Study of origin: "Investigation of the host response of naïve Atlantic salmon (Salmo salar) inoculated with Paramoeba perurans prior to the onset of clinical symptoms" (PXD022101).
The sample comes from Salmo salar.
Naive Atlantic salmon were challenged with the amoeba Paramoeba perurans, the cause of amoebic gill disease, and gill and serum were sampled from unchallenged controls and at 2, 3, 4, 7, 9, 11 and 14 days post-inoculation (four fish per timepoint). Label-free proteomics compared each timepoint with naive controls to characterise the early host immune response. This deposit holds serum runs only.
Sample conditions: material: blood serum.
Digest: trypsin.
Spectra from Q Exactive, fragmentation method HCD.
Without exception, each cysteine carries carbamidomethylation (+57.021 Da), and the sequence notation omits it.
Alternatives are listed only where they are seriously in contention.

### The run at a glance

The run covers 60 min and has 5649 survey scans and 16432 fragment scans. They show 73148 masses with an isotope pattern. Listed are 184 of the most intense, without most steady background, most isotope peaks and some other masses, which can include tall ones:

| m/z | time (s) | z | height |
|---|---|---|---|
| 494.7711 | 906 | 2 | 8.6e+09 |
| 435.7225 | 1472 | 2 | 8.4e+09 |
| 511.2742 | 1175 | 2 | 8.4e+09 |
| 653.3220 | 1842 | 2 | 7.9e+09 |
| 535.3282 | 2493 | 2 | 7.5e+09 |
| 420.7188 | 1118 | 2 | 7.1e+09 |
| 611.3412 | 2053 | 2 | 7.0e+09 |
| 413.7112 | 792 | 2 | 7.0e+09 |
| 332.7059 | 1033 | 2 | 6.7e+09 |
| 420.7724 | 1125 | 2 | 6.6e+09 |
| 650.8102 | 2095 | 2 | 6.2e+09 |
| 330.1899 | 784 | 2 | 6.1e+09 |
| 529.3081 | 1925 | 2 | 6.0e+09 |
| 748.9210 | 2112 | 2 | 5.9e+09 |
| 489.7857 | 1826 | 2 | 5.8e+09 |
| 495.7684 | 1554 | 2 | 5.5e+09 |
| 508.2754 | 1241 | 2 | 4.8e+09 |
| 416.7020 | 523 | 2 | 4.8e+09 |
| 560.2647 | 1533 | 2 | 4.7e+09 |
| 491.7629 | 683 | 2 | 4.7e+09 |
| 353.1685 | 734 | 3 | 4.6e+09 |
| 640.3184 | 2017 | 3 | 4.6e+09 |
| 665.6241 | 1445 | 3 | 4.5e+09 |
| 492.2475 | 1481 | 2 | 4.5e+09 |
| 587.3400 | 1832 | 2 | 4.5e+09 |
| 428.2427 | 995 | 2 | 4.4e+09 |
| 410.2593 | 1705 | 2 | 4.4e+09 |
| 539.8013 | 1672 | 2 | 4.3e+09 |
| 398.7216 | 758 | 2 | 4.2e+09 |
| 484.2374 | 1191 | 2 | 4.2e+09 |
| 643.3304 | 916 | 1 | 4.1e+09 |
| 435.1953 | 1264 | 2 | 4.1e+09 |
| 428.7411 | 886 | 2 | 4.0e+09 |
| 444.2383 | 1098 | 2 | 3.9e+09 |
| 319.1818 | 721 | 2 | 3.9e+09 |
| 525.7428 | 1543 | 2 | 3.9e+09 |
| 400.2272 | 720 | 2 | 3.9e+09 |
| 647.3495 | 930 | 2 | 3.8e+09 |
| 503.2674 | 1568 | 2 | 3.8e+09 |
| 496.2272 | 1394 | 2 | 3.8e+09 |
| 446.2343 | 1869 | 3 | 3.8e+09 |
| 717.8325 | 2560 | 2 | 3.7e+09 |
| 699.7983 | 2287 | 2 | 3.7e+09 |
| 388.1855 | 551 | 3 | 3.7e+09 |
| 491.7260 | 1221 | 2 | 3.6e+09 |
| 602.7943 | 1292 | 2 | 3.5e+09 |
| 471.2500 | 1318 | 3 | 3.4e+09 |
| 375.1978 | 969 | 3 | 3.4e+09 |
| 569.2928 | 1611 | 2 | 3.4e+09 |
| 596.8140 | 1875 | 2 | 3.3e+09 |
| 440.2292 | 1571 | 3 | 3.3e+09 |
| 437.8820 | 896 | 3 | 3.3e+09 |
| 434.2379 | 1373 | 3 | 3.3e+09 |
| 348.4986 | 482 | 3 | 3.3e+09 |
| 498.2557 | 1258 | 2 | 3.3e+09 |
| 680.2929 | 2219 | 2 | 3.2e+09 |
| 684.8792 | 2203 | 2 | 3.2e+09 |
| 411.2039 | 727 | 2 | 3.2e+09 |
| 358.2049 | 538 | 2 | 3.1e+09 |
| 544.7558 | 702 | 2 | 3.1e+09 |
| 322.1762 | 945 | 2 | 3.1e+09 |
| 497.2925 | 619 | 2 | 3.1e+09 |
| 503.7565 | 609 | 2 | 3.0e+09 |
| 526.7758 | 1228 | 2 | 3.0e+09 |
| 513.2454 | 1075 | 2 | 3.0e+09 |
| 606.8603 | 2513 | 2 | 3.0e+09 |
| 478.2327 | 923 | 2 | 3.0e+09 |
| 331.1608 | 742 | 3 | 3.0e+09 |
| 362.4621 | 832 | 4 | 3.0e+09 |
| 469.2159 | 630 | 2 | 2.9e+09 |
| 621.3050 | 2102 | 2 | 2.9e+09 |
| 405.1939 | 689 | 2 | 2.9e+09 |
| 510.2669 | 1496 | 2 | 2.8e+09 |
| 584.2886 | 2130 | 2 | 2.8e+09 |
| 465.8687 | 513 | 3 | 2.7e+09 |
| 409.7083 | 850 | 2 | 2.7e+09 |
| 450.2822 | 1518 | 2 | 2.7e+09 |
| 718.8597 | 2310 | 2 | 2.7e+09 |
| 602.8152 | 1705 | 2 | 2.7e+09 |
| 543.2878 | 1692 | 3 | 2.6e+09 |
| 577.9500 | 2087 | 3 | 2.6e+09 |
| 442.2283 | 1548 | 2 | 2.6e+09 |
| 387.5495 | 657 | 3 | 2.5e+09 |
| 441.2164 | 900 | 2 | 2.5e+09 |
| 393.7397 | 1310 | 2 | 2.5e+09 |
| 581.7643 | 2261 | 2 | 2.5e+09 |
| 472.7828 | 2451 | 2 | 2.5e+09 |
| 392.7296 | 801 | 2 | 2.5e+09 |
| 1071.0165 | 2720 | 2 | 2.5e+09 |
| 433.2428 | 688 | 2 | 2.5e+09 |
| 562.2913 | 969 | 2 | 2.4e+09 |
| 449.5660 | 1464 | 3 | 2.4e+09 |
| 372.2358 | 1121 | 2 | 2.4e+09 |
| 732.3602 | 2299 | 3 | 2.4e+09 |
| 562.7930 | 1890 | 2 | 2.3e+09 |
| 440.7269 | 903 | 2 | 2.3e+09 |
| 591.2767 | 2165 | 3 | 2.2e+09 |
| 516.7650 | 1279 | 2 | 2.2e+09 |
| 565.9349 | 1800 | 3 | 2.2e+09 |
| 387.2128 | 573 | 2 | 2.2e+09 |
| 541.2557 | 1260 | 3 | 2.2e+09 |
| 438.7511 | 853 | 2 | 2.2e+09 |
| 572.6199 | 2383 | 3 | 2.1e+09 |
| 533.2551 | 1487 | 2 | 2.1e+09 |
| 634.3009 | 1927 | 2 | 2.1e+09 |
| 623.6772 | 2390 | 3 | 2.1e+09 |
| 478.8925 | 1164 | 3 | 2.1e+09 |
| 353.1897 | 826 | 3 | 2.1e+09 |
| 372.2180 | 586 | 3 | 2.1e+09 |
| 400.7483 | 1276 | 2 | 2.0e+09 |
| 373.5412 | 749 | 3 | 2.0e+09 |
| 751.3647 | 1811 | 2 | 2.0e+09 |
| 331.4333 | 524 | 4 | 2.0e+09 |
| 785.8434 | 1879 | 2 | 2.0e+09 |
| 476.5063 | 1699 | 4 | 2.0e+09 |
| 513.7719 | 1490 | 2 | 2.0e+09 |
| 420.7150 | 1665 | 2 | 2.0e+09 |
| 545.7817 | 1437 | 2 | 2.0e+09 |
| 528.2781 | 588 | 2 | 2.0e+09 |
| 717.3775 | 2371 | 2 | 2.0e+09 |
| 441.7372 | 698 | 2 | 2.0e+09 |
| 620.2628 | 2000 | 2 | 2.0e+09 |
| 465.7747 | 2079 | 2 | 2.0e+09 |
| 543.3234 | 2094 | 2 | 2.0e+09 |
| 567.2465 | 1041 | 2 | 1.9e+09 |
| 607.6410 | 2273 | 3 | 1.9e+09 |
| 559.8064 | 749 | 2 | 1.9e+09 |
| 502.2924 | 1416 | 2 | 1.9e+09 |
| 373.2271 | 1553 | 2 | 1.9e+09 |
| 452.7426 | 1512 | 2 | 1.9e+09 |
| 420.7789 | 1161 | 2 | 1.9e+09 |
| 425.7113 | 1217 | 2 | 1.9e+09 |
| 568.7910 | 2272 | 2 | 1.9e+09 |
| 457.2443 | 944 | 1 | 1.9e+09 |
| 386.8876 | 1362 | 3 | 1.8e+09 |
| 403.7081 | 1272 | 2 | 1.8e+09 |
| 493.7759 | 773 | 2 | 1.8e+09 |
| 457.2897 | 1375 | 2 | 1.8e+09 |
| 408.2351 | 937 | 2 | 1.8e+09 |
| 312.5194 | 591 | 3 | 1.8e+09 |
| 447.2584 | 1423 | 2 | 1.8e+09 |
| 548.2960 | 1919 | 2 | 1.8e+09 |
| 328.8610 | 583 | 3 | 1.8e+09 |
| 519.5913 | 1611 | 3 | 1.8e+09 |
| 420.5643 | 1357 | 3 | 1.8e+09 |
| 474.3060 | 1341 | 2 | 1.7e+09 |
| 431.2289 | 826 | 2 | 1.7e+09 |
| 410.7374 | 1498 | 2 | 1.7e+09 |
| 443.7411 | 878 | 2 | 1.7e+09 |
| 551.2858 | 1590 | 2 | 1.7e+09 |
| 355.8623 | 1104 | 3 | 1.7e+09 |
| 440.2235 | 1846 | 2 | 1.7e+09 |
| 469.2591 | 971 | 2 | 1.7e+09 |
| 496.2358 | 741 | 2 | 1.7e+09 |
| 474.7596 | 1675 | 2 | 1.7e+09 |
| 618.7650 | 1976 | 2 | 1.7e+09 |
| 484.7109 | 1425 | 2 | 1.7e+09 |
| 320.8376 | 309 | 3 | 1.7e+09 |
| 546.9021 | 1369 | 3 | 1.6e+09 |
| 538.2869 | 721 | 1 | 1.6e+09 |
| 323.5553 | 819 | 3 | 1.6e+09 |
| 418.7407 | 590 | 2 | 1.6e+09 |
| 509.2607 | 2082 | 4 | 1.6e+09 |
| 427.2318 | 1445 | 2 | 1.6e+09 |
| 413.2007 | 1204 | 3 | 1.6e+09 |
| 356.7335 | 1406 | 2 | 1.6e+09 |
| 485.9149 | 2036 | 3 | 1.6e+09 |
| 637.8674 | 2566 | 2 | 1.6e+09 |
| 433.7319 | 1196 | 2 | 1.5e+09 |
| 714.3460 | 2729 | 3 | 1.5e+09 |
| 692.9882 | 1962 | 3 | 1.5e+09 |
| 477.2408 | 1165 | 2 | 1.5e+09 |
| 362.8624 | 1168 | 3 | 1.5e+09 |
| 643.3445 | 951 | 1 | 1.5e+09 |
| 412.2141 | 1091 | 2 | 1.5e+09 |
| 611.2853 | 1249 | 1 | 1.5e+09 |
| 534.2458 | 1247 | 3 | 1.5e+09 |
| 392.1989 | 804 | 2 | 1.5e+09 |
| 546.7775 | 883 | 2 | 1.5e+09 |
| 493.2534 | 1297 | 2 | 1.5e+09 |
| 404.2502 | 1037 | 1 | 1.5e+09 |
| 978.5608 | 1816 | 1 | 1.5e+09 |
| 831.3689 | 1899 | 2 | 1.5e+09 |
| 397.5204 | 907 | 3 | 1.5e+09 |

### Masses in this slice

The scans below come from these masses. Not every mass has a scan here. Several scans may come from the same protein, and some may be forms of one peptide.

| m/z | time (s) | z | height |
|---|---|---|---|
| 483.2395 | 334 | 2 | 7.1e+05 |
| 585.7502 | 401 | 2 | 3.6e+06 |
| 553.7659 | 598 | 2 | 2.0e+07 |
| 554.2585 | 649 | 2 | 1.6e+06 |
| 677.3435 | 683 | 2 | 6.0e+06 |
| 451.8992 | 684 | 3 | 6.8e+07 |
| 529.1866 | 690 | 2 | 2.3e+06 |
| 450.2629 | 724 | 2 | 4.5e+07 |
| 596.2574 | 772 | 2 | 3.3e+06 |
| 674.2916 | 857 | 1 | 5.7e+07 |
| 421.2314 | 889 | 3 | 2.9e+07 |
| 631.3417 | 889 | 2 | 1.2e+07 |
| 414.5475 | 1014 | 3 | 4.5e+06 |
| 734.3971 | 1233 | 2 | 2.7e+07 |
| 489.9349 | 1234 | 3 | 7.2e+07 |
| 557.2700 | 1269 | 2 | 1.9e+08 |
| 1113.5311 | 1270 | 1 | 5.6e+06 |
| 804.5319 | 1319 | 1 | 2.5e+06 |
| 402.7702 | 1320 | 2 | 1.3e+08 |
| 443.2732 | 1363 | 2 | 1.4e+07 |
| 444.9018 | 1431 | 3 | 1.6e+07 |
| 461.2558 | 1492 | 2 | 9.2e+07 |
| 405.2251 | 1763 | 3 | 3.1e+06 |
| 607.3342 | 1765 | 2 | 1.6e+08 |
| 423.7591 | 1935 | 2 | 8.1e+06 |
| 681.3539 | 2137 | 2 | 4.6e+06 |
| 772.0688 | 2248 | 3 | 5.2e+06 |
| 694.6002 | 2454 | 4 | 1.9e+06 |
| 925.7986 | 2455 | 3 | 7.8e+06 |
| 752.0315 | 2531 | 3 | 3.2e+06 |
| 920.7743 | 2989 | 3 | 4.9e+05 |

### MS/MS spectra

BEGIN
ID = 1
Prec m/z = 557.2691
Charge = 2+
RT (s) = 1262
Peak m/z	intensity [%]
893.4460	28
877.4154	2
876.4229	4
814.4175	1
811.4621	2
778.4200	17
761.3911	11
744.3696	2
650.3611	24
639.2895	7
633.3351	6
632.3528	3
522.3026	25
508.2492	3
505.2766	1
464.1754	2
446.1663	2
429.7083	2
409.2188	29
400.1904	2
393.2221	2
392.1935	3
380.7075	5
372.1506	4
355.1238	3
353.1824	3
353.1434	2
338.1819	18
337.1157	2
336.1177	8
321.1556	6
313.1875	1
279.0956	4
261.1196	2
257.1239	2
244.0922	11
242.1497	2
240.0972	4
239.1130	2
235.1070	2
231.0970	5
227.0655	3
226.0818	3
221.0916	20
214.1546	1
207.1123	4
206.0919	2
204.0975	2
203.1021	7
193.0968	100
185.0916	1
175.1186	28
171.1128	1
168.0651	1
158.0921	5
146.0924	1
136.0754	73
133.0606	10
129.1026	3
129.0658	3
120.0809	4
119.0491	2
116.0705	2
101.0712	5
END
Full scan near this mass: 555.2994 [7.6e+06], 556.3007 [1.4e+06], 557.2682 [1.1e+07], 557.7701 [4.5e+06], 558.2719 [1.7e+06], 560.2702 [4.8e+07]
Shortlist:
1. GYDQQLAYR [0.99]
Source protein: Complement C3 isoform X1 (LOC106564830, A0A1S3L7F1)
Explained peaks:
175.12 y1 +R
338.18 y2 +Y
409.22 y3 +A
522.30 y4 +L
650.36 y5 +Q
778.42 y6 +Q
893.45 y7 +D
221.09 b2 +GY
336.12 b3 +D
464.18 b4 +Q
158.09 y1-NH3
321.16 y2-NH3
392.19 y3-NH3
505.28 y4-NH3
633.34 y5-NH3
761.39 y6-NH3
876.42 y7-NH3
446.17 b4-H2O
193.10 a2
207.11 int(AY-CO)
214.15 int(QL-CO)
235.11 int(AY)
242.15 int(QL)
244.09 int(DQ)
257.12 int(QQ)
279.10 int(YD)
313.19 int(QLA)
372.15 int(DQQ)
101.07 imm Q
136.08 imm Y

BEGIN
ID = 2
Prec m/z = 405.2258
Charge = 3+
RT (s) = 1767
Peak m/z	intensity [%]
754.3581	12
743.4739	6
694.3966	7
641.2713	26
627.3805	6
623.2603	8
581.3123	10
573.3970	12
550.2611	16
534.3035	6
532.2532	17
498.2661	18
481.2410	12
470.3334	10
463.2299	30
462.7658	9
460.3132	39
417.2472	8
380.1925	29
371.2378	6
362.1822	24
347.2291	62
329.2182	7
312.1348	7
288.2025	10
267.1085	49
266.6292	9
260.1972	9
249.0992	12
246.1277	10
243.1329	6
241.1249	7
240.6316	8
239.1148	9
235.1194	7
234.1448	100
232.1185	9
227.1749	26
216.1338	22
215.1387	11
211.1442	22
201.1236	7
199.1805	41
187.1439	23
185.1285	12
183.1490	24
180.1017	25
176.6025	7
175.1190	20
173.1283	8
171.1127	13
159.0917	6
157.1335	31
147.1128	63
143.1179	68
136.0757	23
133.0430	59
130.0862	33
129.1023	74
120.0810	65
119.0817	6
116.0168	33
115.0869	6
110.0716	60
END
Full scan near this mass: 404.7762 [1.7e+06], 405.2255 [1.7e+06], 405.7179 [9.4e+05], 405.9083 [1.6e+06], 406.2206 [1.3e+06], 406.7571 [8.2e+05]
Shortlist:
1. HEITCLILSK [0.99]
Source protein: Complement C3 isoform X1 (LOC106564830, A0A1S3L7F1)
Explained peaks:
147.11 y1 +K
234.14 y2 +S
347.23 y3 +L
460.31 y4 +I
573.40 y5 +L
267.11 b2 +HE
380.19 b3 +I
481.24 b4 +T
241.12 b4++
641.27 b5 +C
754.36 b6 +L
129.10 y1-H2O
130.09 y1-NH3
216.13 y2-H2O
329.22 y3-H2O
249.10 b2-H2O
362.18 b3-H2O
463.23 b4-H2O
232.12 b4-H2O++
623.26 b5-H2O
312.13 b5-H2O++
239.11 a2
173.13 int(LS-CO)
187.14 int(IT-CO)
199.18 int(LI-CO)
201.12 int(LS)
215.14 int(IT)
227.17 int(LI)
243.13 int(EI)
110.07 imm H
133.04 imm C(cam)

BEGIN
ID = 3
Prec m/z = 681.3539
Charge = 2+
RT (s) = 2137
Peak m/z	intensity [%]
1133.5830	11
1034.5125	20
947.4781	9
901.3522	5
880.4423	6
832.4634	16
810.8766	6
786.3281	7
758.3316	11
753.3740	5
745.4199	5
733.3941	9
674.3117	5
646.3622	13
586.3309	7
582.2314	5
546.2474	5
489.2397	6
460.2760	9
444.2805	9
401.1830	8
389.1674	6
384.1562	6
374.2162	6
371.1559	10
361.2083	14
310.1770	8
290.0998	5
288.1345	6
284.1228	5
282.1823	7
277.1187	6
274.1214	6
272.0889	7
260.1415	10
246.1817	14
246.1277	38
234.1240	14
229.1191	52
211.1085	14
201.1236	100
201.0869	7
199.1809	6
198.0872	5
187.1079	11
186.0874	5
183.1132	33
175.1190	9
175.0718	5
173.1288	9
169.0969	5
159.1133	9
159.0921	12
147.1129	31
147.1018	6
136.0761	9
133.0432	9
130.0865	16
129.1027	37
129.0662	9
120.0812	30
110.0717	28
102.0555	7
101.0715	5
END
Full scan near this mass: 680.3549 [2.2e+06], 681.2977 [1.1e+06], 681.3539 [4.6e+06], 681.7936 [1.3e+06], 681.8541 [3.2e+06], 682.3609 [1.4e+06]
Shortlist:
1. EVVSDSVWVDVK [0.99]
Source protein: Complement C3 isoform X1 (LOC106564830, A0A1S3L7F1)
Explained peaks:
147.11 y1 +K
246.18 y2 +V
361.21 y3 +D
460.28 y4 +V
646.36 y5 +W
745.42 y6 +V
832.46 y7 +S
947.48 y8 +D
1034.51 y9 +S
1133.58 y10 +V
229.12 b2 +EV
129.10 y1-H2O
130.09 y1-NH3
211.11 b2-H2O
310.18 b3-H2O
102.06 a1
201.12 a2
159.11 int(VS-CO)
169.10 int(VS-H2O)
187.11 int(VS)
272.09 int(SDS-H2O)
290.10 int(SDS)
389.17 int(VSDS)
401.18 int(WVD)
159.09 imm W

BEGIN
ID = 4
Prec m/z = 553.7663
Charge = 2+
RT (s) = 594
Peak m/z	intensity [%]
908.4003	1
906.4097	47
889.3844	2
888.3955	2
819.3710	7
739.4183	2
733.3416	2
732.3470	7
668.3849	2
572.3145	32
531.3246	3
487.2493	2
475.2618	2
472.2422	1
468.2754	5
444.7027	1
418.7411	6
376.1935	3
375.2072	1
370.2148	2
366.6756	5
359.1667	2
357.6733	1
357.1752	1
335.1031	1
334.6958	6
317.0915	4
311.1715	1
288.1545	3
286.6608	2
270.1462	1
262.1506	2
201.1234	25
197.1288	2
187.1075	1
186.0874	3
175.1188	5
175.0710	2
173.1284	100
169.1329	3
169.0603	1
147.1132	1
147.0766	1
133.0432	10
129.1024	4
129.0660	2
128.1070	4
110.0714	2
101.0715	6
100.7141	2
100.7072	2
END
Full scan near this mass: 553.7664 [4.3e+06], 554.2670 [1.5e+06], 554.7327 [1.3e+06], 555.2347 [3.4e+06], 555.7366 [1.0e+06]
Shortlist:
1. TVSSCPVNSR [0.99]
Source protein: Complement C3 isoform X1 (LOC106564830, A0A1S3L7F1)
Explained peaks:
175.12 y1 +R
262.15 y2 +S
376.19 y3 +N
475.26 y4 +V
572.31 y5 +P
286.66 y5++
732.35 y6 +C
366.68 y6++
819.37 y7 +S
906.41 y8 +S
201.12 b2 +TV
288.15 b3 +S
359.17 y3-NH3
357.67 y6-H2O++
888.40 y8-H2O
889.38 y8-NH3
444.70 y8-H2O++
270.15 b3-H2O
357.18 b4-H2O
173.13 a2
147.08 int(SS-CO)
169.13 int(PV-CO)
175.07 int(SS)
187.11 int(VS)
197.13 int(PV)
311.17 int(PVN)
317.09 int(SSC-H2O)
335.10 int(SSC)
133.04 imm C(cam)

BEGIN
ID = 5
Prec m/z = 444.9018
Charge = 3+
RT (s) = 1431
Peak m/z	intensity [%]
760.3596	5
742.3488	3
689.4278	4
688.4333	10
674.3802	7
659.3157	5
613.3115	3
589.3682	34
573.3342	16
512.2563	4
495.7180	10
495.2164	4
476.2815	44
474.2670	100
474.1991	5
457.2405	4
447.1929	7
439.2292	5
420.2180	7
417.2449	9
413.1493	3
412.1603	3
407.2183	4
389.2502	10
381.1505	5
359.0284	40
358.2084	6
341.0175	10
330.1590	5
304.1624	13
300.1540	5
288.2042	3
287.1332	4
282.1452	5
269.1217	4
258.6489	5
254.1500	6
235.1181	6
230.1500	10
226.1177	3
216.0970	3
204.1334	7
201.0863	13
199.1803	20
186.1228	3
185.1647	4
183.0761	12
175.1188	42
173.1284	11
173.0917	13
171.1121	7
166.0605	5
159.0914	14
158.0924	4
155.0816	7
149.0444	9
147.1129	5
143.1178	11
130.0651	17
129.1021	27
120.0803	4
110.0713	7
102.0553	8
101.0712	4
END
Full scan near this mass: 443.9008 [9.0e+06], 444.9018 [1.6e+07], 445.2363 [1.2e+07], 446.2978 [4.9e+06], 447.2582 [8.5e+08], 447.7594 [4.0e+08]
Shortlist:
1. TKQWDTVGLER [0.99]
Source protein: Complement C3 isoform X1 (LOC106564830, A0A1S3L7F1)
Explained peaks:
175.12 y1 +R
304.16 y2 +E
417.24 y3 +L
474.27 y4 +G
573.33 y5 +V
674.38 y6 +T
230.15 b2 +TK
358.21 b3 +Q
659.32 b5 +WD
330.16 b5++
760.36 b6 +T
158.09 y1-NH3
287.13 y2-NH3
457.24 y4-NH3
742.35 b6-H2O
439.23 precursor-NH3+++
101.07 imm Q
102.06 imm E
159.09 imm W
Probable second peptide in the scan: EAVLSTLR/2 at m/z 444.76, with b2 201.09, y2 288.20, b3 300.15, y3 389.25, y4 476.28, y5 589.37, y6 688.43

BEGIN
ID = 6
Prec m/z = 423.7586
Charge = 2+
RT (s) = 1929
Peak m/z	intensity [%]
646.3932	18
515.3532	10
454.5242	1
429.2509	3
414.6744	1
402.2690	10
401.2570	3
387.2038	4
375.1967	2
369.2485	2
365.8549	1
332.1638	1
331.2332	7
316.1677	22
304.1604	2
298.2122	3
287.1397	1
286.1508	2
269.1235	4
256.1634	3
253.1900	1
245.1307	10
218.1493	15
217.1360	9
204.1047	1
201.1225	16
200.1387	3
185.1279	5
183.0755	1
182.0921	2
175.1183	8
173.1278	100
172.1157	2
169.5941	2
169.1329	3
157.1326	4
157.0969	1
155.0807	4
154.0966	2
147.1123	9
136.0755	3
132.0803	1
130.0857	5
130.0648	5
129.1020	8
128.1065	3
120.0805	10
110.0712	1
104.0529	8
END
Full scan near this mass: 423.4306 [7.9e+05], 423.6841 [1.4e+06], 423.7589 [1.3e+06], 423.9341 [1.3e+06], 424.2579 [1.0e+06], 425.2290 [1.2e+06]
Shortlist:
1. SLMLAIAK [0.99]
Source protein: a variant or close relative of Fast myotomal muscle troponin-I (LOC100136569, O13093)
Explained peaks:
147.11 y1 +K
218.15 y2 +A
331.23 y3 +I
402.27 y4 +A
515.35 y5 +L
646.39 y6 +M
201.12 b2 +SL
332.16 b3 +M
129.10 y1-H2O
130.09 y1-NH3
200.14 y2-H2O
173.13 a2
157.13 int(LA-CO)
185.13 int(LA)
217.14 int(LM-CO)
245.13 int(LM)
256.16 int(AIA)
298.21 int(LAI)
316.17 int(MLA)
369.25 int(LAIA)
429.25 int(LMLA)
104.05 imm M

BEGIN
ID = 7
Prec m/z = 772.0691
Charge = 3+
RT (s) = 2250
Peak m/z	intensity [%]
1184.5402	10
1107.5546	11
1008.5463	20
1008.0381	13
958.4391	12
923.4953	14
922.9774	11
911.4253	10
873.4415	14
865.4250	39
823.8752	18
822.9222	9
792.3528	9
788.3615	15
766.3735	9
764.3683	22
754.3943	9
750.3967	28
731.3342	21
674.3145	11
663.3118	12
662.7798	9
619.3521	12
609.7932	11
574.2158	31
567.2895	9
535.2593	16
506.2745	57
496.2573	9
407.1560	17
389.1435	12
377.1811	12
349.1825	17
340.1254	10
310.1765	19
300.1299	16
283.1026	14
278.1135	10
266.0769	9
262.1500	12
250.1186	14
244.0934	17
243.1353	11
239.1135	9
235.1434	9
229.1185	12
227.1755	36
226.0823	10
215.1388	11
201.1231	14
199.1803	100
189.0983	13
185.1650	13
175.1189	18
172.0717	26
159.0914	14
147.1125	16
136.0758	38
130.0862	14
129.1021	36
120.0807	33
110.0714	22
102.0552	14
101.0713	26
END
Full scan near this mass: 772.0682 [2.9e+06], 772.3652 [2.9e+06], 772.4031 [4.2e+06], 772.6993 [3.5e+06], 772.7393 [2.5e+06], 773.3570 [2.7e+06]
Shortlist:
1. NGQGLVTHSLTVNKDMIPSFR [0.99]
Source protein: Complement C3 isoform X1 (LOC106564830, A0A1S3L7F1)
Explained peaks:
175.12 y1 +R
506.27 y4 +PSF
619.35 y5 +I
310.18 y5++
750.40 y6 +M
865.43 y7 +D
1107.55 y9 +NK
754.39 y13++
822.92 y14++ +H
873.44 y15++ +T
922.98 y16++ +V
1008.04 y18++ +GL
172.07 b2 +NG
300.13 b3 +Q
283.10 b3-NH3
340.13 b4-NH3
101.07 imm Q
110.07 imm H
120.08 imm F
1008.55 y18++ 13C

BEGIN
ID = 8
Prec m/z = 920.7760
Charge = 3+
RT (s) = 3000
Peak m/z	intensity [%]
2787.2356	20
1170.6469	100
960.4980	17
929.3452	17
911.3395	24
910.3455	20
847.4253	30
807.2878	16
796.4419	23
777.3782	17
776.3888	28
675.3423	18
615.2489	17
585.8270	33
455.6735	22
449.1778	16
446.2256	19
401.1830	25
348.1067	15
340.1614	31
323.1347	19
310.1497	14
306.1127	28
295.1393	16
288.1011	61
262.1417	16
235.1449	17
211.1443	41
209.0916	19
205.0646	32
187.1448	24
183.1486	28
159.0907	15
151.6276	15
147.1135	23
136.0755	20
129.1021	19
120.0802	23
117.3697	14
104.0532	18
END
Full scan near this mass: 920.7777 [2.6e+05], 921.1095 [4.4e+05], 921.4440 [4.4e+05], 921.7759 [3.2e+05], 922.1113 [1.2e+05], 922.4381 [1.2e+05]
Shortlist:
1. QPGGCGEQNMIGM[Oxidation]TLPLIATHYLDK [0.70]
2. QPGGCGEQNM[Oxidation]IGMTLPLIATHYLDK [0.20]
Source protein: Complement C3 isoform X1 (LOC106564830, A0A1S3L7F1)
Explained peaks (top candidate):
147.11 y1 +K
262.14 y2 +D
675.34 y5 +HYL
776.39 y6 +T
847.43 y7 +A
960.50 y8 +I
1170.65 y10 +PL
585.83 y10++
340.16 b4
129.10 y1-H2O
209.09 b2-NH3
323.13 b4-NH3
910.35 b9-H2O
911.34 b9-NH3
183.15 int(LP-CO)
205.06 int(GM[Oxidation])
211.14 int(LP)
288.10 int(GM[Oxidation]T-H2O)
306.11 int(GM[Oxidation]T)
310.15 int(ATH)
104.05 imm M
136.08 imm Y

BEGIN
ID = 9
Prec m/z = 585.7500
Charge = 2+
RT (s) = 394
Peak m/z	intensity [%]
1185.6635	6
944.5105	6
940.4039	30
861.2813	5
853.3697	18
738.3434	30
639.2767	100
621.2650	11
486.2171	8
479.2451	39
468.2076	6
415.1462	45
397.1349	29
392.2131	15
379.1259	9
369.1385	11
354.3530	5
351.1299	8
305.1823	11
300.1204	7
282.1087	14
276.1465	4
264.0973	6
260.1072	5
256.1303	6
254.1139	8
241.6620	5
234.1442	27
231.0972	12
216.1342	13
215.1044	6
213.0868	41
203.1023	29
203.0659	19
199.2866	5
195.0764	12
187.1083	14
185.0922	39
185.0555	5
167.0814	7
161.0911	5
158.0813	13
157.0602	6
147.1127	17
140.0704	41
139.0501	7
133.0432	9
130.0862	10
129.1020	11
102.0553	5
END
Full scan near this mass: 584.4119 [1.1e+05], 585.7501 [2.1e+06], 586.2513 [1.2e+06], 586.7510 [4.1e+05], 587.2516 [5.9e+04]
Shortlist:
1. ETSDVCSSASK [0.99]
Source protein: Complement C3 isoform X1 (LOC106564830, A0A1S3L7F1)
Explained peaks:
147.11 y1 +K
234.14 y2 +S
305.18 y3 +A
392.21 y4 +S
479.25 y5 +S
639.28 y6 +C
738.34 y7 +V
853.37 y8 +D
940.40 y9 +S
231.10 b2 +ET
129.10 y1-H2O
130.09 y1-NH3
216.13 y2-H2O
621.27 y6-H2O
213.09 b2-H2O
300.12 b3-H2O
415.15 b4-H2O
102.06 a1
203.10 a2
185.06 int(SD-H2O)
187.11 int(DV-CO)
203.07 int(SD)
215.10 int(DV)
260.11 int(VC)
133.04 imm C(cam)

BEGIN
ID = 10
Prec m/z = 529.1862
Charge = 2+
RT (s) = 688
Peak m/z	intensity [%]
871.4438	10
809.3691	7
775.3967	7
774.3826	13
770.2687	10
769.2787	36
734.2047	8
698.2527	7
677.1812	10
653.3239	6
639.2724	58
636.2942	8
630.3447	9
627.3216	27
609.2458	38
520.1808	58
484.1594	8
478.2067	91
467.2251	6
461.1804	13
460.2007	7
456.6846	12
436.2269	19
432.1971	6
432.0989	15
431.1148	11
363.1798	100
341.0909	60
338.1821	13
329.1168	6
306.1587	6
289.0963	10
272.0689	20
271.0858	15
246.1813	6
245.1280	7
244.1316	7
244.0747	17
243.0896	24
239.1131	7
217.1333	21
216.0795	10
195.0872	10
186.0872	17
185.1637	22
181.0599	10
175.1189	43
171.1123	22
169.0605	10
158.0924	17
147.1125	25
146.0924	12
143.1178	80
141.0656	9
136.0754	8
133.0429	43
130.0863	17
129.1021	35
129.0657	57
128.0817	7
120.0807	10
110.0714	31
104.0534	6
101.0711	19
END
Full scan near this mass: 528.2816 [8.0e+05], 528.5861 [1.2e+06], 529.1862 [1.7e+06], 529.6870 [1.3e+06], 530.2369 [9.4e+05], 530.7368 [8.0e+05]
Shortlist:
1. QCCMDGMR [0.99]
Source protein: Complement C3 isoform X1 (LOC106564830, A0A1S3L7F1)
Explained peaks:
175.12 y1 +R
306.16 y2 +M
363.18 y3 +G
478.21 y4 +D
609.25 y5 +M
769.28 y6 +C
289.10 b2 +QC
158.09 y1-NH3
460.20 y4-H2O
461.18 y4-NH3
271.09 b2-H2O
272.07 b2-NH3
431.11 b3-H2O
432.10 b3-NH3
677.18 b5-H2O
734.20 b6-H2O
101.07 a1
520.18 precursor-H2O++
104.05 imm M
133.04 imm C(cam)

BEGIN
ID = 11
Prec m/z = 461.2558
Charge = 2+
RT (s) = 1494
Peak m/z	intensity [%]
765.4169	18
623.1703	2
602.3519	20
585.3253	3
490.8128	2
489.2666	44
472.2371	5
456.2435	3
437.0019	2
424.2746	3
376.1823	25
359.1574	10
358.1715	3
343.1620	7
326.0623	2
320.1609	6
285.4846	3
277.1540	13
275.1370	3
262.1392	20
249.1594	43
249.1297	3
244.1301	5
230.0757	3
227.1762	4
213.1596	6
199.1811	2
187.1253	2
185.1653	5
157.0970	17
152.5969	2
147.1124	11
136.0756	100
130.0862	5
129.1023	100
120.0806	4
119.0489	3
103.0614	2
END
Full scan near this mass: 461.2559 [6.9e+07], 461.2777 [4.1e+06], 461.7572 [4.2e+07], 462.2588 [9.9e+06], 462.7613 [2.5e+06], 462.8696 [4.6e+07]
Shortlist:
1. GVYILNDK [0.99]
Source protein: Complement C3 isoform X1 (LOC106564830, A0A1S3L7F1)
Explained peaks:
147.11 y1 +K
262.14 y2 +D
376.18 y3 +N
489.27 y4 +L
602.35 y5 +I
765.42 y6 +Y
157.10 b2 +GV
320.16 b3 +Y
130.09 y1-NH3
244.13 y2-H2O
358.17 y3-H2O
359.16 y3-NH3
472.24 y4-NH3
585.33 y5-NH3
129.10 a2
199.18 int(IL-CO)
227.18 int(IL)
230.08 int(ND)
249.16 int(YI-CO)
277.15 int(YI)
343.16 int(LND)
456.24 int(ILND)
136.08 imm Y

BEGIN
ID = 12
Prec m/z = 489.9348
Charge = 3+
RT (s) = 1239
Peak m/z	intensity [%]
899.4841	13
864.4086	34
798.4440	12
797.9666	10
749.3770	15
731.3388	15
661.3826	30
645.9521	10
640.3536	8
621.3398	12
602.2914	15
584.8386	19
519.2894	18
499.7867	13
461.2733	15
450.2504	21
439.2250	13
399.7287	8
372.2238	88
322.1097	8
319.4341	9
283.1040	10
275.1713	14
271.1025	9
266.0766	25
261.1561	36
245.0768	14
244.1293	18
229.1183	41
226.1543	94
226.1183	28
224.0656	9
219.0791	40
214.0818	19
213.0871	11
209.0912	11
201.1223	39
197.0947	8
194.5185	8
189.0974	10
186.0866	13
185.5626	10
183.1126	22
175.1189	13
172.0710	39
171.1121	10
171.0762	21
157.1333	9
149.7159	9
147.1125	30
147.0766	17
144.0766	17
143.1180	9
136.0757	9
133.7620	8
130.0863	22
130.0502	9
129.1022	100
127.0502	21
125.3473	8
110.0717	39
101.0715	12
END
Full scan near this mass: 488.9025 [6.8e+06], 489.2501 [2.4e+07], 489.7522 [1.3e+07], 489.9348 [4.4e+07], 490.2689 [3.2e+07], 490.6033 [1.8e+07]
Compared with scan 7, this peptide measures about 846.40 Da lighter. Recurring here: that scan's b2. Shifted by that mass, divided by the ion's charge: scan 7's y9 to 261.16 (y2 here), y14++ to 399.73 (y7++ here), y15++ to 450.25 (y8++ here), y16++ to 499.79 (y9++ here), y18++ to 584.84 (y11++ here).
Shortlist:
1. NGQGLVTHSLTVNK [0.99]
Source protein: Complement C3 isoform X1 (LOC106564830, A0A1S3L7F1)
Explained peaks:
147.11 y1 +K
261.16 y2 +N
461.27 y4 +TV
661.38 y6 +SL
798.44 y7 +H
399.73 y7++
899.48 y8 +T
450.25 y8++
499.79 y9++ +V
584.84 y11++ +GL
172.07 b2 +NG
129.10 y1-H2O
130.09 y1-NH3
244.13 y2-NH3
640.35 y12-NH3++
283.10 b3-NH3
144.08 a2
101.07 imm Q
110.07 imm H

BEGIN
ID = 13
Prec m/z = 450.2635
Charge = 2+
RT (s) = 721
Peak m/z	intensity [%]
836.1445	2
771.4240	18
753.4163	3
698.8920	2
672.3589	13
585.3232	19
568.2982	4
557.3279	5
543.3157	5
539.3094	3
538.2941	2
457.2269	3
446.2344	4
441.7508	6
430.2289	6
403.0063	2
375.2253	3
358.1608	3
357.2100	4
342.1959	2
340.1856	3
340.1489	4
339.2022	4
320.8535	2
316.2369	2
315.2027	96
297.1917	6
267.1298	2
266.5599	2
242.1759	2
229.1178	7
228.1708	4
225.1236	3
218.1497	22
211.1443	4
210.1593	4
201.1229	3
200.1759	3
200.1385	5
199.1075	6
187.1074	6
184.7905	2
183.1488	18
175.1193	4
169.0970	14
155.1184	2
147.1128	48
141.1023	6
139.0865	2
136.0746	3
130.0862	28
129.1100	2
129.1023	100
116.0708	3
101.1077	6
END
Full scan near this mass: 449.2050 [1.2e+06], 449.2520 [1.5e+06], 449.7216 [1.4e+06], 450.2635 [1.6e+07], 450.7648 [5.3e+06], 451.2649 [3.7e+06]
Shortlist:
1. KVELDPAK [0.99]
Source protein: Complement C3 isoform X1 (LOC106564830, A0A1S3L7F1)
Explained peaks:
147.11 y1 +K
218.15 y2 +A
315.20 y3 +P
430.23 y4 +D
543.32 y5 +L
672.36 y6 +E
771.42 y7 +V
228.17 b2 +KV
357.21 b3 +E
585.32 b5 +LD
753.42 b7 +PA
129.10 y1-H2O
130.09 y1-NH3
200.14 y2-H2O
201.12 y2-NH3
297.19 y3-H2O
210.16 b2-H2O
211.14 b2-NH3
339.20 b3-H2O
340.19 b3-NH3
568.30 b5-NH3
101.11 a1
200.18 a2
557.33 a5
441.75 precursor-NH3++
141.10 int(PA-CO)
169.10 int(PA)
229.12 int(VE)
340.15 int(ELD-H2O)
358.16 int(ELD)
457.23 int(VELD)

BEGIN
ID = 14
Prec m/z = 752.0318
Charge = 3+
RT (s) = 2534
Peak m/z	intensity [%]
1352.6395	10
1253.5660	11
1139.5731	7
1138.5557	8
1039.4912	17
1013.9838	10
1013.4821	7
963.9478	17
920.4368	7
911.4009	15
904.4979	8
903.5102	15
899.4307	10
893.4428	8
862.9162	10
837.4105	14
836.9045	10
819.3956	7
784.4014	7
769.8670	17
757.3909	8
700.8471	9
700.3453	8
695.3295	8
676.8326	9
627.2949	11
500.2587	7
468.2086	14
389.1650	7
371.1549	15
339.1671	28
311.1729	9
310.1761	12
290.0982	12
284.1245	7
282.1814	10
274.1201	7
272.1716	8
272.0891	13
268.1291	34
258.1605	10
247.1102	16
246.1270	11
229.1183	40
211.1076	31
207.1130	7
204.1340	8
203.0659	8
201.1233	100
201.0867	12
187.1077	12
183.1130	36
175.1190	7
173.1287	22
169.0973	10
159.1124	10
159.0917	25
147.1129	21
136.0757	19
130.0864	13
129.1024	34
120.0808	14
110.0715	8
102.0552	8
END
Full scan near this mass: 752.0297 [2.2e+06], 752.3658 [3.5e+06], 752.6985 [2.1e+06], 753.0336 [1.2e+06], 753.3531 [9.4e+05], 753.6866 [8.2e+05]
Relative to scan 3, the neutral mass is about 892.38 Da heavier. The peaks in common include scan 3's b2 and y1. Moved by the same mass: scan 3's y2 to 1138.56 (y10 here), y3 to 1253.57 (y11 here), y4 to 1352.64 (y12 here).
Shortlist:
1. EVVSDSVWVDVKDTCMGSLK [0.99]
Source protein: Complement C3 isoform X1 (LOC106564830, A0A1S3L7F1)
Explained peaks:
147.11 y1 +K
695.33 y6
911.40 y8 +DT
1039.49 y9 +K
1138.56 y10 +V
1253.57 y11 +D
627.29 y11++
1352.64 y12 +V
676.83 y12++
769.87 y13++ +W
819.40 y14++ +V
862.92 y15++ +S
920.44 y16++ +D
963.95 y17++ +S
1013.48 y18++ +V
229.12 b2 +EV
129.10 y1-H2O
130.09 y1-NH3
211.11 b2-H2O
310.18 b3-H2O
102.06 a1
201.12 a2
159.11 int(VS-CO)
169.10 int(VS-H2O)
187.11 int(VS)
203.07 int(SD)
272.09 int(SDS-H2O)
290.10 int(SDS)
389.17 int(VSDS)
159.09 imm W
1013.98 y18++ 13C

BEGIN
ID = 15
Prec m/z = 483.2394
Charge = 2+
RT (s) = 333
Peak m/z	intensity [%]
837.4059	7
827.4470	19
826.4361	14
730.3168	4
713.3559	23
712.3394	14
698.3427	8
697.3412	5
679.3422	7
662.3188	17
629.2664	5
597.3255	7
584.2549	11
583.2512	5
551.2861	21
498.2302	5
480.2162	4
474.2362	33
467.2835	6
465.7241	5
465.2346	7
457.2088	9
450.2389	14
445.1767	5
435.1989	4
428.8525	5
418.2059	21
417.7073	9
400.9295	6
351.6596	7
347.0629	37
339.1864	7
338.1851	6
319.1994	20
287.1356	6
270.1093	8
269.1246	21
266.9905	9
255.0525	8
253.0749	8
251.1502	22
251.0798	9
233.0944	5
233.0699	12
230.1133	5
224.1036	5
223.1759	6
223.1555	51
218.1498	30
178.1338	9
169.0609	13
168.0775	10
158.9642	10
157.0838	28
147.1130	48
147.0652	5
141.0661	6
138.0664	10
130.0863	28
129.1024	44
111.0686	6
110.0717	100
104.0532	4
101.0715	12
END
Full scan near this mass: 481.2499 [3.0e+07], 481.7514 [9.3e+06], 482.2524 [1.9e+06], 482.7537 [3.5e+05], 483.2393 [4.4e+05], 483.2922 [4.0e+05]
Shortlist:
1. QGTQTMTAK [0.99]
Source protein: Complement C3 isoform X1 (LOC106564830, A0A1S3L7F1)
Explained peaks:
147.11 y1 +K
218.15 y2 +A
319.20 y3 +T
450.24 y4 +M
551.29 y5 +T
679.34 y6 +Q
287.14 b3 +QGT
129.10 y1-H2O
130.09 y1-NH3
662.32 y6-NH3
168.08 b2-H2O
169.06 b2-NH3
269.12 b3-H2O
270.11 b3-NH3
498.23 b5-H2O
629.27 b6-H2O
730.32 b7-H2O
101.07 a1
474.24 precursor-H2O++
104.05 imm M

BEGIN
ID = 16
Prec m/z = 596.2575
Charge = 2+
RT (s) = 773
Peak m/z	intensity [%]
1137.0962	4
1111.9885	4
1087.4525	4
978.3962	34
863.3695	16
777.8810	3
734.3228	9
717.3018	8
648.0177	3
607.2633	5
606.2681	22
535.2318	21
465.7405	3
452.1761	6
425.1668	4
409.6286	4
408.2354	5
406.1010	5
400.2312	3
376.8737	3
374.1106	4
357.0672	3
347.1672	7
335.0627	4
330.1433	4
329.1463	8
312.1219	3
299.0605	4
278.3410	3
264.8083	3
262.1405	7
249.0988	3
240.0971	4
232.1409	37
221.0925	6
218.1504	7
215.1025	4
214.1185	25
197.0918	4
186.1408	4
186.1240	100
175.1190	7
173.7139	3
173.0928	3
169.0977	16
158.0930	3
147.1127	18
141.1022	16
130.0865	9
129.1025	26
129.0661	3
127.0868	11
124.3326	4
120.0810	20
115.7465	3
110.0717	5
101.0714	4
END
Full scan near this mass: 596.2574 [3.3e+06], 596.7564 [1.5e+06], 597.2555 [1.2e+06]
Shortlist:
1. NVDEQAGMDGR [0.99]
Source protein: Fast myotomal muscle troponin-I (LOC100136569, O13093)
Explained peaks:
175.12 y1 +R
232.14 y2 +G
347.17 y3 +D
535.23 y5 +GM
606.27 y6 +A
734.32 y7 +Q
863.37 y8 +E
978.40 y9 +D
214.12 b2 +NV
329.15 b3 +D
158.09 y1-NH3
330.14 y3-NH3
717.30 y7-NH3
197.09 b2-NH3
312.12 b3-NH3
186.12 a2
129.07 int(AG)
215.10 int(VD)
101.07 imm Q

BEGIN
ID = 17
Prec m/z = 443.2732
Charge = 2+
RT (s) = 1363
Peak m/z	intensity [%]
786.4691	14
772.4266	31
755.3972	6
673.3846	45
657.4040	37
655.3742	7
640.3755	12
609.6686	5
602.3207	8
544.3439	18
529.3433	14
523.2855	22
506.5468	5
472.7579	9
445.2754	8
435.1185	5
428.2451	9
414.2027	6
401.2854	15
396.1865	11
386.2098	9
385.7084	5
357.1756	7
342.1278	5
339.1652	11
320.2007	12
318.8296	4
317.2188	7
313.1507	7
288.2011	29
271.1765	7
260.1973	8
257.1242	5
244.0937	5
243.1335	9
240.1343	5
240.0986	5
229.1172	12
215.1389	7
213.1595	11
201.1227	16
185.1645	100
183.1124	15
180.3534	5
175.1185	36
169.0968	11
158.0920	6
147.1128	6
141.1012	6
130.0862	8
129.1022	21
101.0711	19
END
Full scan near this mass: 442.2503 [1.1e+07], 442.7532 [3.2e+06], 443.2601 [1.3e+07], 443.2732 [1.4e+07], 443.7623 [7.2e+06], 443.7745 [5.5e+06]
Shortlist:
1. VIEVQGIK [0.99]
Source protein: Fast myotomal muscle troponin-I (LOC100136569, O13093)
Explained peaks:
147.11 y1 +K
260.20 y2 +I
317.22 y3 +G
445.28 y4 +Q
544.34 y5 +V
673.38 y6 +E
786.47 y7 +I
213.16 b2 +VI
129.10 y1-H2O
130.09 y1-NH3
428.25 y4-NH3
655.37 y6-H2O
185.16 a2
339.17 int(EVQ-H2O)
357.18 int(EVQ)
101.07 imm Q

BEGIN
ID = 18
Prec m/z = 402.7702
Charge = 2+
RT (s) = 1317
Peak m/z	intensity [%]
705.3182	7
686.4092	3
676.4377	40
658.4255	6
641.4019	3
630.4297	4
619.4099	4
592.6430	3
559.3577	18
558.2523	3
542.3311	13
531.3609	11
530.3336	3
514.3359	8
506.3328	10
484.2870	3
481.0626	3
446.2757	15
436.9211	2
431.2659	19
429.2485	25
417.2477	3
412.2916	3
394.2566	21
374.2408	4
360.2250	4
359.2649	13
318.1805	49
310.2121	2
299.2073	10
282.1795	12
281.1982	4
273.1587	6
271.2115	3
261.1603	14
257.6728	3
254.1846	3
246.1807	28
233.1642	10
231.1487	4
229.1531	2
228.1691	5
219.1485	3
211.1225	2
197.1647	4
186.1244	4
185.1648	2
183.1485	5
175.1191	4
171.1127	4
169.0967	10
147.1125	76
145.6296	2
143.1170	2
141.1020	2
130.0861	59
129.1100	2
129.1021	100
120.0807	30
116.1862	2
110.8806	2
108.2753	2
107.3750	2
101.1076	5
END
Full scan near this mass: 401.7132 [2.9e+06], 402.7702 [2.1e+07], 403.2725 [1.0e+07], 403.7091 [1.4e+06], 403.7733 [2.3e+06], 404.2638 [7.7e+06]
Shortlist:
1. KGIFIVK [0.99]
Source protein: Complement C3 isoform X1 (LOC106564830, A0A1S3L7F1)
Explained peaks:
147.11 y1 +K
246.18 y2 +V
359.26 y3 +I
506.33 y4 +F
310.21 y5++ +I
676.44 y6 +G
186.12 b2 +KG
299.21 b3 +I
446.28 b4 +F
559.36 b5 +I
658.43 b6 +V
129.10 y1-H2O
130.09 y1-NH3
228.17 y2-H2O
229.15 y2-NH3
169.10 b2-NH3
281.20 b3-H2O
282.18 b3-NH3
429.25 b4-NH3
542.33 b5-NH3
641.40 b6-NH3
101.11 a1
271.21 a3
531.36 a5
630.43 a6
394.26 precursor-NH3++
143.12 int(GI-CO)
171.11 int(GI)
233.16 int(IF-CO)
261.16 int(IF)
318.18 int(GIF)
360.23 int(FIV)
374.24 int(IFI)
431.27 int(GIFI)
120.08 imm F

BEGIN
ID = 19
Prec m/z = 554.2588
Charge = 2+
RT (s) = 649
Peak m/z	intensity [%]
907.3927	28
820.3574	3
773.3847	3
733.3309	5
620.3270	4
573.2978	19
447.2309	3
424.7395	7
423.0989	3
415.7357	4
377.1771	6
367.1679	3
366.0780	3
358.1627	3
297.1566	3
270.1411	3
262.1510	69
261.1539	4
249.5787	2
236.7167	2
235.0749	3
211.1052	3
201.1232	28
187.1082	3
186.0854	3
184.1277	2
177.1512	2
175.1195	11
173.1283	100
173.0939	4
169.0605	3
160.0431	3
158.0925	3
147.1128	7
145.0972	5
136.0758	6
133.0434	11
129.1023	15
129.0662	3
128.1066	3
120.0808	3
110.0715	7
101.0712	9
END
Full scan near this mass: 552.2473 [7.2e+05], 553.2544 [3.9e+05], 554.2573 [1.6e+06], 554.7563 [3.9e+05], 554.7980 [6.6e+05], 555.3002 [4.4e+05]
Compared with scan 4, this peptide measures about 0.98 Da heavier. Recurring here: scan 4's b2, y1 and y2. Moved by the same mass, divided by the ion's charge: scan 4's y3 to 377.18, y5 to 573.30, y6 to 733.33, y6++ to 367.17, y7 to 820.36.
Shortlist:
1. TVSSCPVN[Deamidated]SR [0.99]
Source protein: Complement C3 isoform X1 (LOC106564830, A0A1S3L7F1)
Explained peaks:
175.12 y1 +R
262.15 y2 +S
377.18 y3 +N[Deamidated]
573.30 y5 +PV
733.33 y6 +C
367.17 y6++
820.36 y7 +S
907.39 y8 +S
201.12 b2 +TV
158.09 y1-NH3
358.16 y6-H2O++
270.14 b3-H2O
173.13 a2
187.11 int(VS)
133.04 imm C(cam)

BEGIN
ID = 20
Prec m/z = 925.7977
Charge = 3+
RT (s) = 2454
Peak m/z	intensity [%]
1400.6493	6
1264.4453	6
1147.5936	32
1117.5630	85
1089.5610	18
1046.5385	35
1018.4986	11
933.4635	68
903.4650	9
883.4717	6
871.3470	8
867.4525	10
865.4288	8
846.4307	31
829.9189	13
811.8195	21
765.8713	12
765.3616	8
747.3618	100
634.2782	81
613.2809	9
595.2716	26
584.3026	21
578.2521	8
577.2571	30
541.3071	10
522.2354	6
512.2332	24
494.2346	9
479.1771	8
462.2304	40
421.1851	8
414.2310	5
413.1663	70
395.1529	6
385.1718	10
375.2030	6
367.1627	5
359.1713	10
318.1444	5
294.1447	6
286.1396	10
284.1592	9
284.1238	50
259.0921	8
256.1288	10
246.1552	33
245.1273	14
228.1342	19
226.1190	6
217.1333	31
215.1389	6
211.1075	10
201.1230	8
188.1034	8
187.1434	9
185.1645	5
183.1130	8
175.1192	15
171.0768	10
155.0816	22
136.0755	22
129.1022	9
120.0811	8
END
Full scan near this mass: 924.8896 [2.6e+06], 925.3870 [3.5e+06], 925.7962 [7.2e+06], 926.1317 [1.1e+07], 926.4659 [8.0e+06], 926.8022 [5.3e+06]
Shortlist:
1. VDAVRPSASYAPGEEVTLSVIGDSEAR [0.99]
Source protein: Complement C3 isoform X1 (LOC106564830, A0A1S3L7F1)
Explained peaks:
175.12 y1 +R
246.16 y2 +A
375.20 y3 +E
188.10 y3++
462.23 y4 +S
577.26 y5 +D
634.28 y6 +G
747.36 y7 +I
846.43 y8 +V
933.46 y9 +S
1147.59 y11 +TL
829.92 y16++
286.14 b3 +VDA
541.31 b5 +VR
883.47 b9
1117.56 b11 +YA
765.36 b15++
865.43 b17++ +VT
1089.56 a11
155.08 int(PG)
183.11 int(VT-H2O)
187.14 int(TL-CO)
201.12 int(VT)
215.14 int(TL)
226.12 int(APG)
256.13 int(PSA)
259.09 int(EE)
284.12 int(PGE)
413.17 int(PGEE)
512.23 int(PGEEV)
613.28 int(PGEEVT)
136.08 imm Y

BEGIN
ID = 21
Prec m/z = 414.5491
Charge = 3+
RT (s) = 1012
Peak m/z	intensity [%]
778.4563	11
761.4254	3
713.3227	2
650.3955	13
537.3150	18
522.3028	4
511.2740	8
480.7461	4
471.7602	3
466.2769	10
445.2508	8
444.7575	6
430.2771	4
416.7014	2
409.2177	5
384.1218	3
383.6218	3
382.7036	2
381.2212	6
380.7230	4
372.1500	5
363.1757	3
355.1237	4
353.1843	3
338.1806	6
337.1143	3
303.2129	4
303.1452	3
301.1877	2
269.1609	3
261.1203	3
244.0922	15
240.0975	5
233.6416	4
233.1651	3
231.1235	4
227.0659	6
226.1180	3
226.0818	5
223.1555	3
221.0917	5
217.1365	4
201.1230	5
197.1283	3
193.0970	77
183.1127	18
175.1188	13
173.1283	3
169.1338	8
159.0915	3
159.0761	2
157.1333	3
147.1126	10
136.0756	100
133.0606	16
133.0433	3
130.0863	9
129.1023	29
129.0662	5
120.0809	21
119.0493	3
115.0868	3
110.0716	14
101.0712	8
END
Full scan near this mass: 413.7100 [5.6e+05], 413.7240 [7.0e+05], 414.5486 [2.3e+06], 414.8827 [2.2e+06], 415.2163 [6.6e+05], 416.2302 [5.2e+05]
Compared with scan 1, this peptide measures about 128.10 Da heavier. Recurring here: that scan's b2. Moved by the same mass: that scan's y1 to 303.21 (y2 here), y2 to 466.28 (y3 here), y3 to 537.32 (y4 here), y4 to 650.40 (y5 here), y5 to 778.46 (y6 here).
Shortlist:
1. GYDQQLAYRK [0.99]
Source protein: Complement C3 isoform X1 (LOC106564830, A0A1S3L7F1)
Explained peaks:
147.11 y1 +K
303.21 y2 +R
466.28 y3 +Y
233.64 y3++
537.32 y4 +A
269.16 y4++
650.40 y5 +L
778.46 y6 +Q
511.27 y8++ +DQ
221.09 b2 +GY
129.10 y1-H2O
130.09 y1-NH3
761.43 y6-NH3
381.22 y6-NH3++
445.25 y7-NH3++
193.10 a2
244.09 int(DQ)
372.15 int(DQQ)
101.07 imm Q
136.08 imm Y

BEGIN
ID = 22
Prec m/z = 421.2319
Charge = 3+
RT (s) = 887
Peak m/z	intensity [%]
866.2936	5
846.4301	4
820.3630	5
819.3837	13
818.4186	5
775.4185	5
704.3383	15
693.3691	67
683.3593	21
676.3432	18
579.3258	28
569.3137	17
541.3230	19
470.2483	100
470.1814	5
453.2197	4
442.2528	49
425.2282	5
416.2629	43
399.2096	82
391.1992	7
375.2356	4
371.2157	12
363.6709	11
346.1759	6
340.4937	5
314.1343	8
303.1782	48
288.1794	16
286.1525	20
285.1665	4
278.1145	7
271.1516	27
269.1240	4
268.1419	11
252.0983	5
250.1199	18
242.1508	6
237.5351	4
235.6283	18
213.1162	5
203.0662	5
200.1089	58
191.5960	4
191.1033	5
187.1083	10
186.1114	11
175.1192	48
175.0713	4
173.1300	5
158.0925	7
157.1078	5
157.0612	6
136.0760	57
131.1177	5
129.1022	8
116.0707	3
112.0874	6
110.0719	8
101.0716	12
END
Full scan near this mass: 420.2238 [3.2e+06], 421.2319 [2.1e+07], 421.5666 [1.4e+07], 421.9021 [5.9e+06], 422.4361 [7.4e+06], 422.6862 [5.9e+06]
Shortlist:
1. RNQAVNYIQR [0.99]
Source protein: Complement C3 isoform X1 (LOC106564830, A0A1S3L7F1)
Explained peaks:
175.12 y1 +R
303.18 y2 +Q
416.26 y3 +I
579.33 y4 +Y
693.37 y5 +N
271.15 b2 +RN
399.21 b3 +Q
200.11 b3++
470.25 b4 +A
235.63 b4++
569.31 b5 +V
683.36 b6 +N
846.43 b7 +Y
157.11 y1-H2O
158.09 y1-NH3
285.17 y2-H2O
286.15 y2-NH3
676.34 y5-NH3
775.42 y6-NH3
191.10 b3-H2O++
191.60 b3-NH3++
453.22 b4-NH3
371.22 a3
442.25 a4
541.32 a5
242.15 int(IQ)
250.12 int(NY-CO)
278.11 int(NY)
391.20 int(NYI)
101.07 imm Q
112.09 imm R-NH3
136.08 imm Y

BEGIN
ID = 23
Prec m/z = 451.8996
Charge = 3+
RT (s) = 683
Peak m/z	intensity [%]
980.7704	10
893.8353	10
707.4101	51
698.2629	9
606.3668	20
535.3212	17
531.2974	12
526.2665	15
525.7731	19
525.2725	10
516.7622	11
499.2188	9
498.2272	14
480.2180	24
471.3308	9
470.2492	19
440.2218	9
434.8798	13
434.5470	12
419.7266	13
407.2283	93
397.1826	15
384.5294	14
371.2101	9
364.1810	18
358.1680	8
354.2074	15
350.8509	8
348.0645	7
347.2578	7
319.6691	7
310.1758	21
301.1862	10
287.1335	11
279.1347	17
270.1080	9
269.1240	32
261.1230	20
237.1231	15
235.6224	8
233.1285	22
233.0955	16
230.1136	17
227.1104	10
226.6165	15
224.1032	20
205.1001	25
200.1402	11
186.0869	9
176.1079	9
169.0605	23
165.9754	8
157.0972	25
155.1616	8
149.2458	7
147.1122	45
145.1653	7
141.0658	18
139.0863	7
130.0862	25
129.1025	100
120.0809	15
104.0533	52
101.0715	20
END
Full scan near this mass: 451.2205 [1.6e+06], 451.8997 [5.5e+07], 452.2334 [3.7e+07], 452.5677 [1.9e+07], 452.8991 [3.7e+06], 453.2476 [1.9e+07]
Against scan 15, this peptide measures about 388.21 Da heavier. Recurring here: that scan's b3 and y1. Moved by the same mass: that scan's y2 to 606.37 (y5 here), y3 to 707.41 (y6 here).
Shortlist:
1. QGTQTMTAKPYK [0.99]
Source protein: Complement C3 isoform X1 (LOC106564830, A0A1S3L7F1)
Explained peaks:
147.11 y1 +K
310.18 y2 +Y
407.23 y3 +P
535.32 y4 +K
606.37 y5 +A
707.41 y6 +T
354.21 y6++
419.73 y7++ +M
470.25 y8++ +T
186.09 b2 +QG
287.13 b3 +T
129.10 y1-H2O
130.09 y1-NH3
525.27 y9-H2O++
525.77 y9-NH3++
169.06 b2-NH3
269.12 b3-H2O
270.11 b3-NH3
397.18 b4-H2O
498.23 b5-H2O
499.22 b5-NH3
101.07 a1
200.14 int(AK)
205.10 int(TM-CO)
230.11 int(TQ)
233.10 int(TM)
233.13 int(PY-CO)
261.12 int(PY)
301.19 int(TAK)
104.05 imm M

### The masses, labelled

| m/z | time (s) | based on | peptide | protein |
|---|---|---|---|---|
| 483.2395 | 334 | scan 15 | QGTQTMTAK | Complement C3 isoform X1 (A0A1S3L7F1) |
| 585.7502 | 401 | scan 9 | ETSDVCSSASK | Complement C3 isoform X1 (A0A1S3L7F1) |
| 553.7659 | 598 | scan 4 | TVSSCPVNSR | Complement C3 isoform X1 (A0A1S3L7F1) |
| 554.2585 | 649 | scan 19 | TVSSCPVN[Deamidated]SR | Complement C3 isoform X1 (A0A1S3L7F1) |
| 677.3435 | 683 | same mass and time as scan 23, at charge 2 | QGTQTMTAKPYK | Complement C3 isoform X1 (A0A1S3L7F1) |
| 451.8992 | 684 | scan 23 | QGTQTMTAKPYK | Complement C3 isoform X1 (A0A1S3L7F1) |
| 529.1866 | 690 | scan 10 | QCCMDGMR | Complement C3 isoform X1 (A0A1S3L7F1) |
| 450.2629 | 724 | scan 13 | KVELDPAK | Complement C3 isoform X1 (A0A1S3L7F1) |
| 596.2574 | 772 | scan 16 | NVDEQAGMDGR | Fast myotomal muscle troponin-I (O13093) |
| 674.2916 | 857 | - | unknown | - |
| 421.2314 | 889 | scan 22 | RNQAVNYIQR | Complement C3 isoform X1 (A0A1S3L7F1) |
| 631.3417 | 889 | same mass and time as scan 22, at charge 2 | RNQAVNYIQR | Complement C3 isoform X1 (A0A1S3L7F1) |
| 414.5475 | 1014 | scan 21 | GYDQQLAYRK | Complement C3 isoform X1 (A0A1S3L7F1) |
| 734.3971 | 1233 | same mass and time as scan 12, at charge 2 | NGQGLVTHSLTVNK | Complement C3 isoform X1 (A0A1S3L7F1) |
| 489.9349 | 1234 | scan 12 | NGQGLVTHSLTVNK | Complement C3 isoform X1 (A0A1S3L7F1) |
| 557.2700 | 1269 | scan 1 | GYDQQLAYR | Complement C3 isoform X1 (A0A1S3L7F1) |
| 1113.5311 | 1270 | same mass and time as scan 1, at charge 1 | GYDQQLAYR | Complement C3 isoform X1 (A0A1S3L7F1) |
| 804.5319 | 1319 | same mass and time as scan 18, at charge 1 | KGIFIVK | Complement C3 isoform X1 (A0A1S3L7F1) |
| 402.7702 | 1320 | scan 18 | KGIFIVK | Complement C3 isoform X1 (A0A1S3L7F1) |
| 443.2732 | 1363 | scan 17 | VIEVQGIK | Fast myotomal muscle troponin-I (O13093) |
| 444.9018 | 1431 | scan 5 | TKQWDTVGLER | Complement C3 isoform X1 (A0A1S3L7F1) |
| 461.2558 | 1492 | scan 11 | GVYILNDK | Complement C3 isoform X1 (A0A1S3L7F1) |
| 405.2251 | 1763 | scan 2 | HEITCLILSK | Complement C3 isoform X1 (A0A1S3L7F1) |
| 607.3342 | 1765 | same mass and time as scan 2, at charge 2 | HEITCLILSK | Complement C3 isoform X1 (A0A1S3L7F1) |
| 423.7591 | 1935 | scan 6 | SLMLAIAK | a variant or close relative of Fast myotomal muscle troponin-I (O13093) |
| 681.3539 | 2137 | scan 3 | EVVSDSVWVDVK | Complement C3 isoform X1 (A0A1S3L7F1) |
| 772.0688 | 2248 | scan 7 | NGQGLVTHSLTVNKDMIPSFR | Complement C3 isoform X1 (A0A1S3L7F1) |
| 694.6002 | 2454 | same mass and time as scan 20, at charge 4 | VDAVRPSASYAPGEEVTLSVIGDSEAR | Complement C3 isoform X1 (A0A1S3L7F1) |
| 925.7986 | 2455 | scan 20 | VDAVRPSASYAPGEEVTLSVIGDSEAR | Complement C3 isoform X1 (A0A1S3L7F1) |
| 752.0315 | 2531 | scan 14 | EVVSDSVWVDVKDTCMGSLK | Complement C3 isoform X1 (A0A1S3L7F1) |
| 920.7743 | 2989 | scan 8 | QPGGCGEQNMIGM[Oxidation]TLPLIATHYLDK (site uncertain) | Complement C3 isoform X1 (A0A1S3L7F1) |

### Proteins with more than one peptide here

- Scans 1, 2, 3, 4, 5, 7, 8, 9, 10, 11, 12, 13, 14, 15, 18, 19, 20, 21, 22 and 23: 19 peptides of Complement C3 isoform X1 (LOC106564830, A0A1S3L7F1). These scans cover residues 341-347, 434-445, 486-495, 508-528, 539-585, 594-601, 651-660, 684-691, 860-870, 936-943 and 996-1051 of its 1652 residues.
- Scans 6, 16 and 17: 3 peptides of Fast myotomal muscle troponin-I (LOC100136569, O13093) or of its close relatives.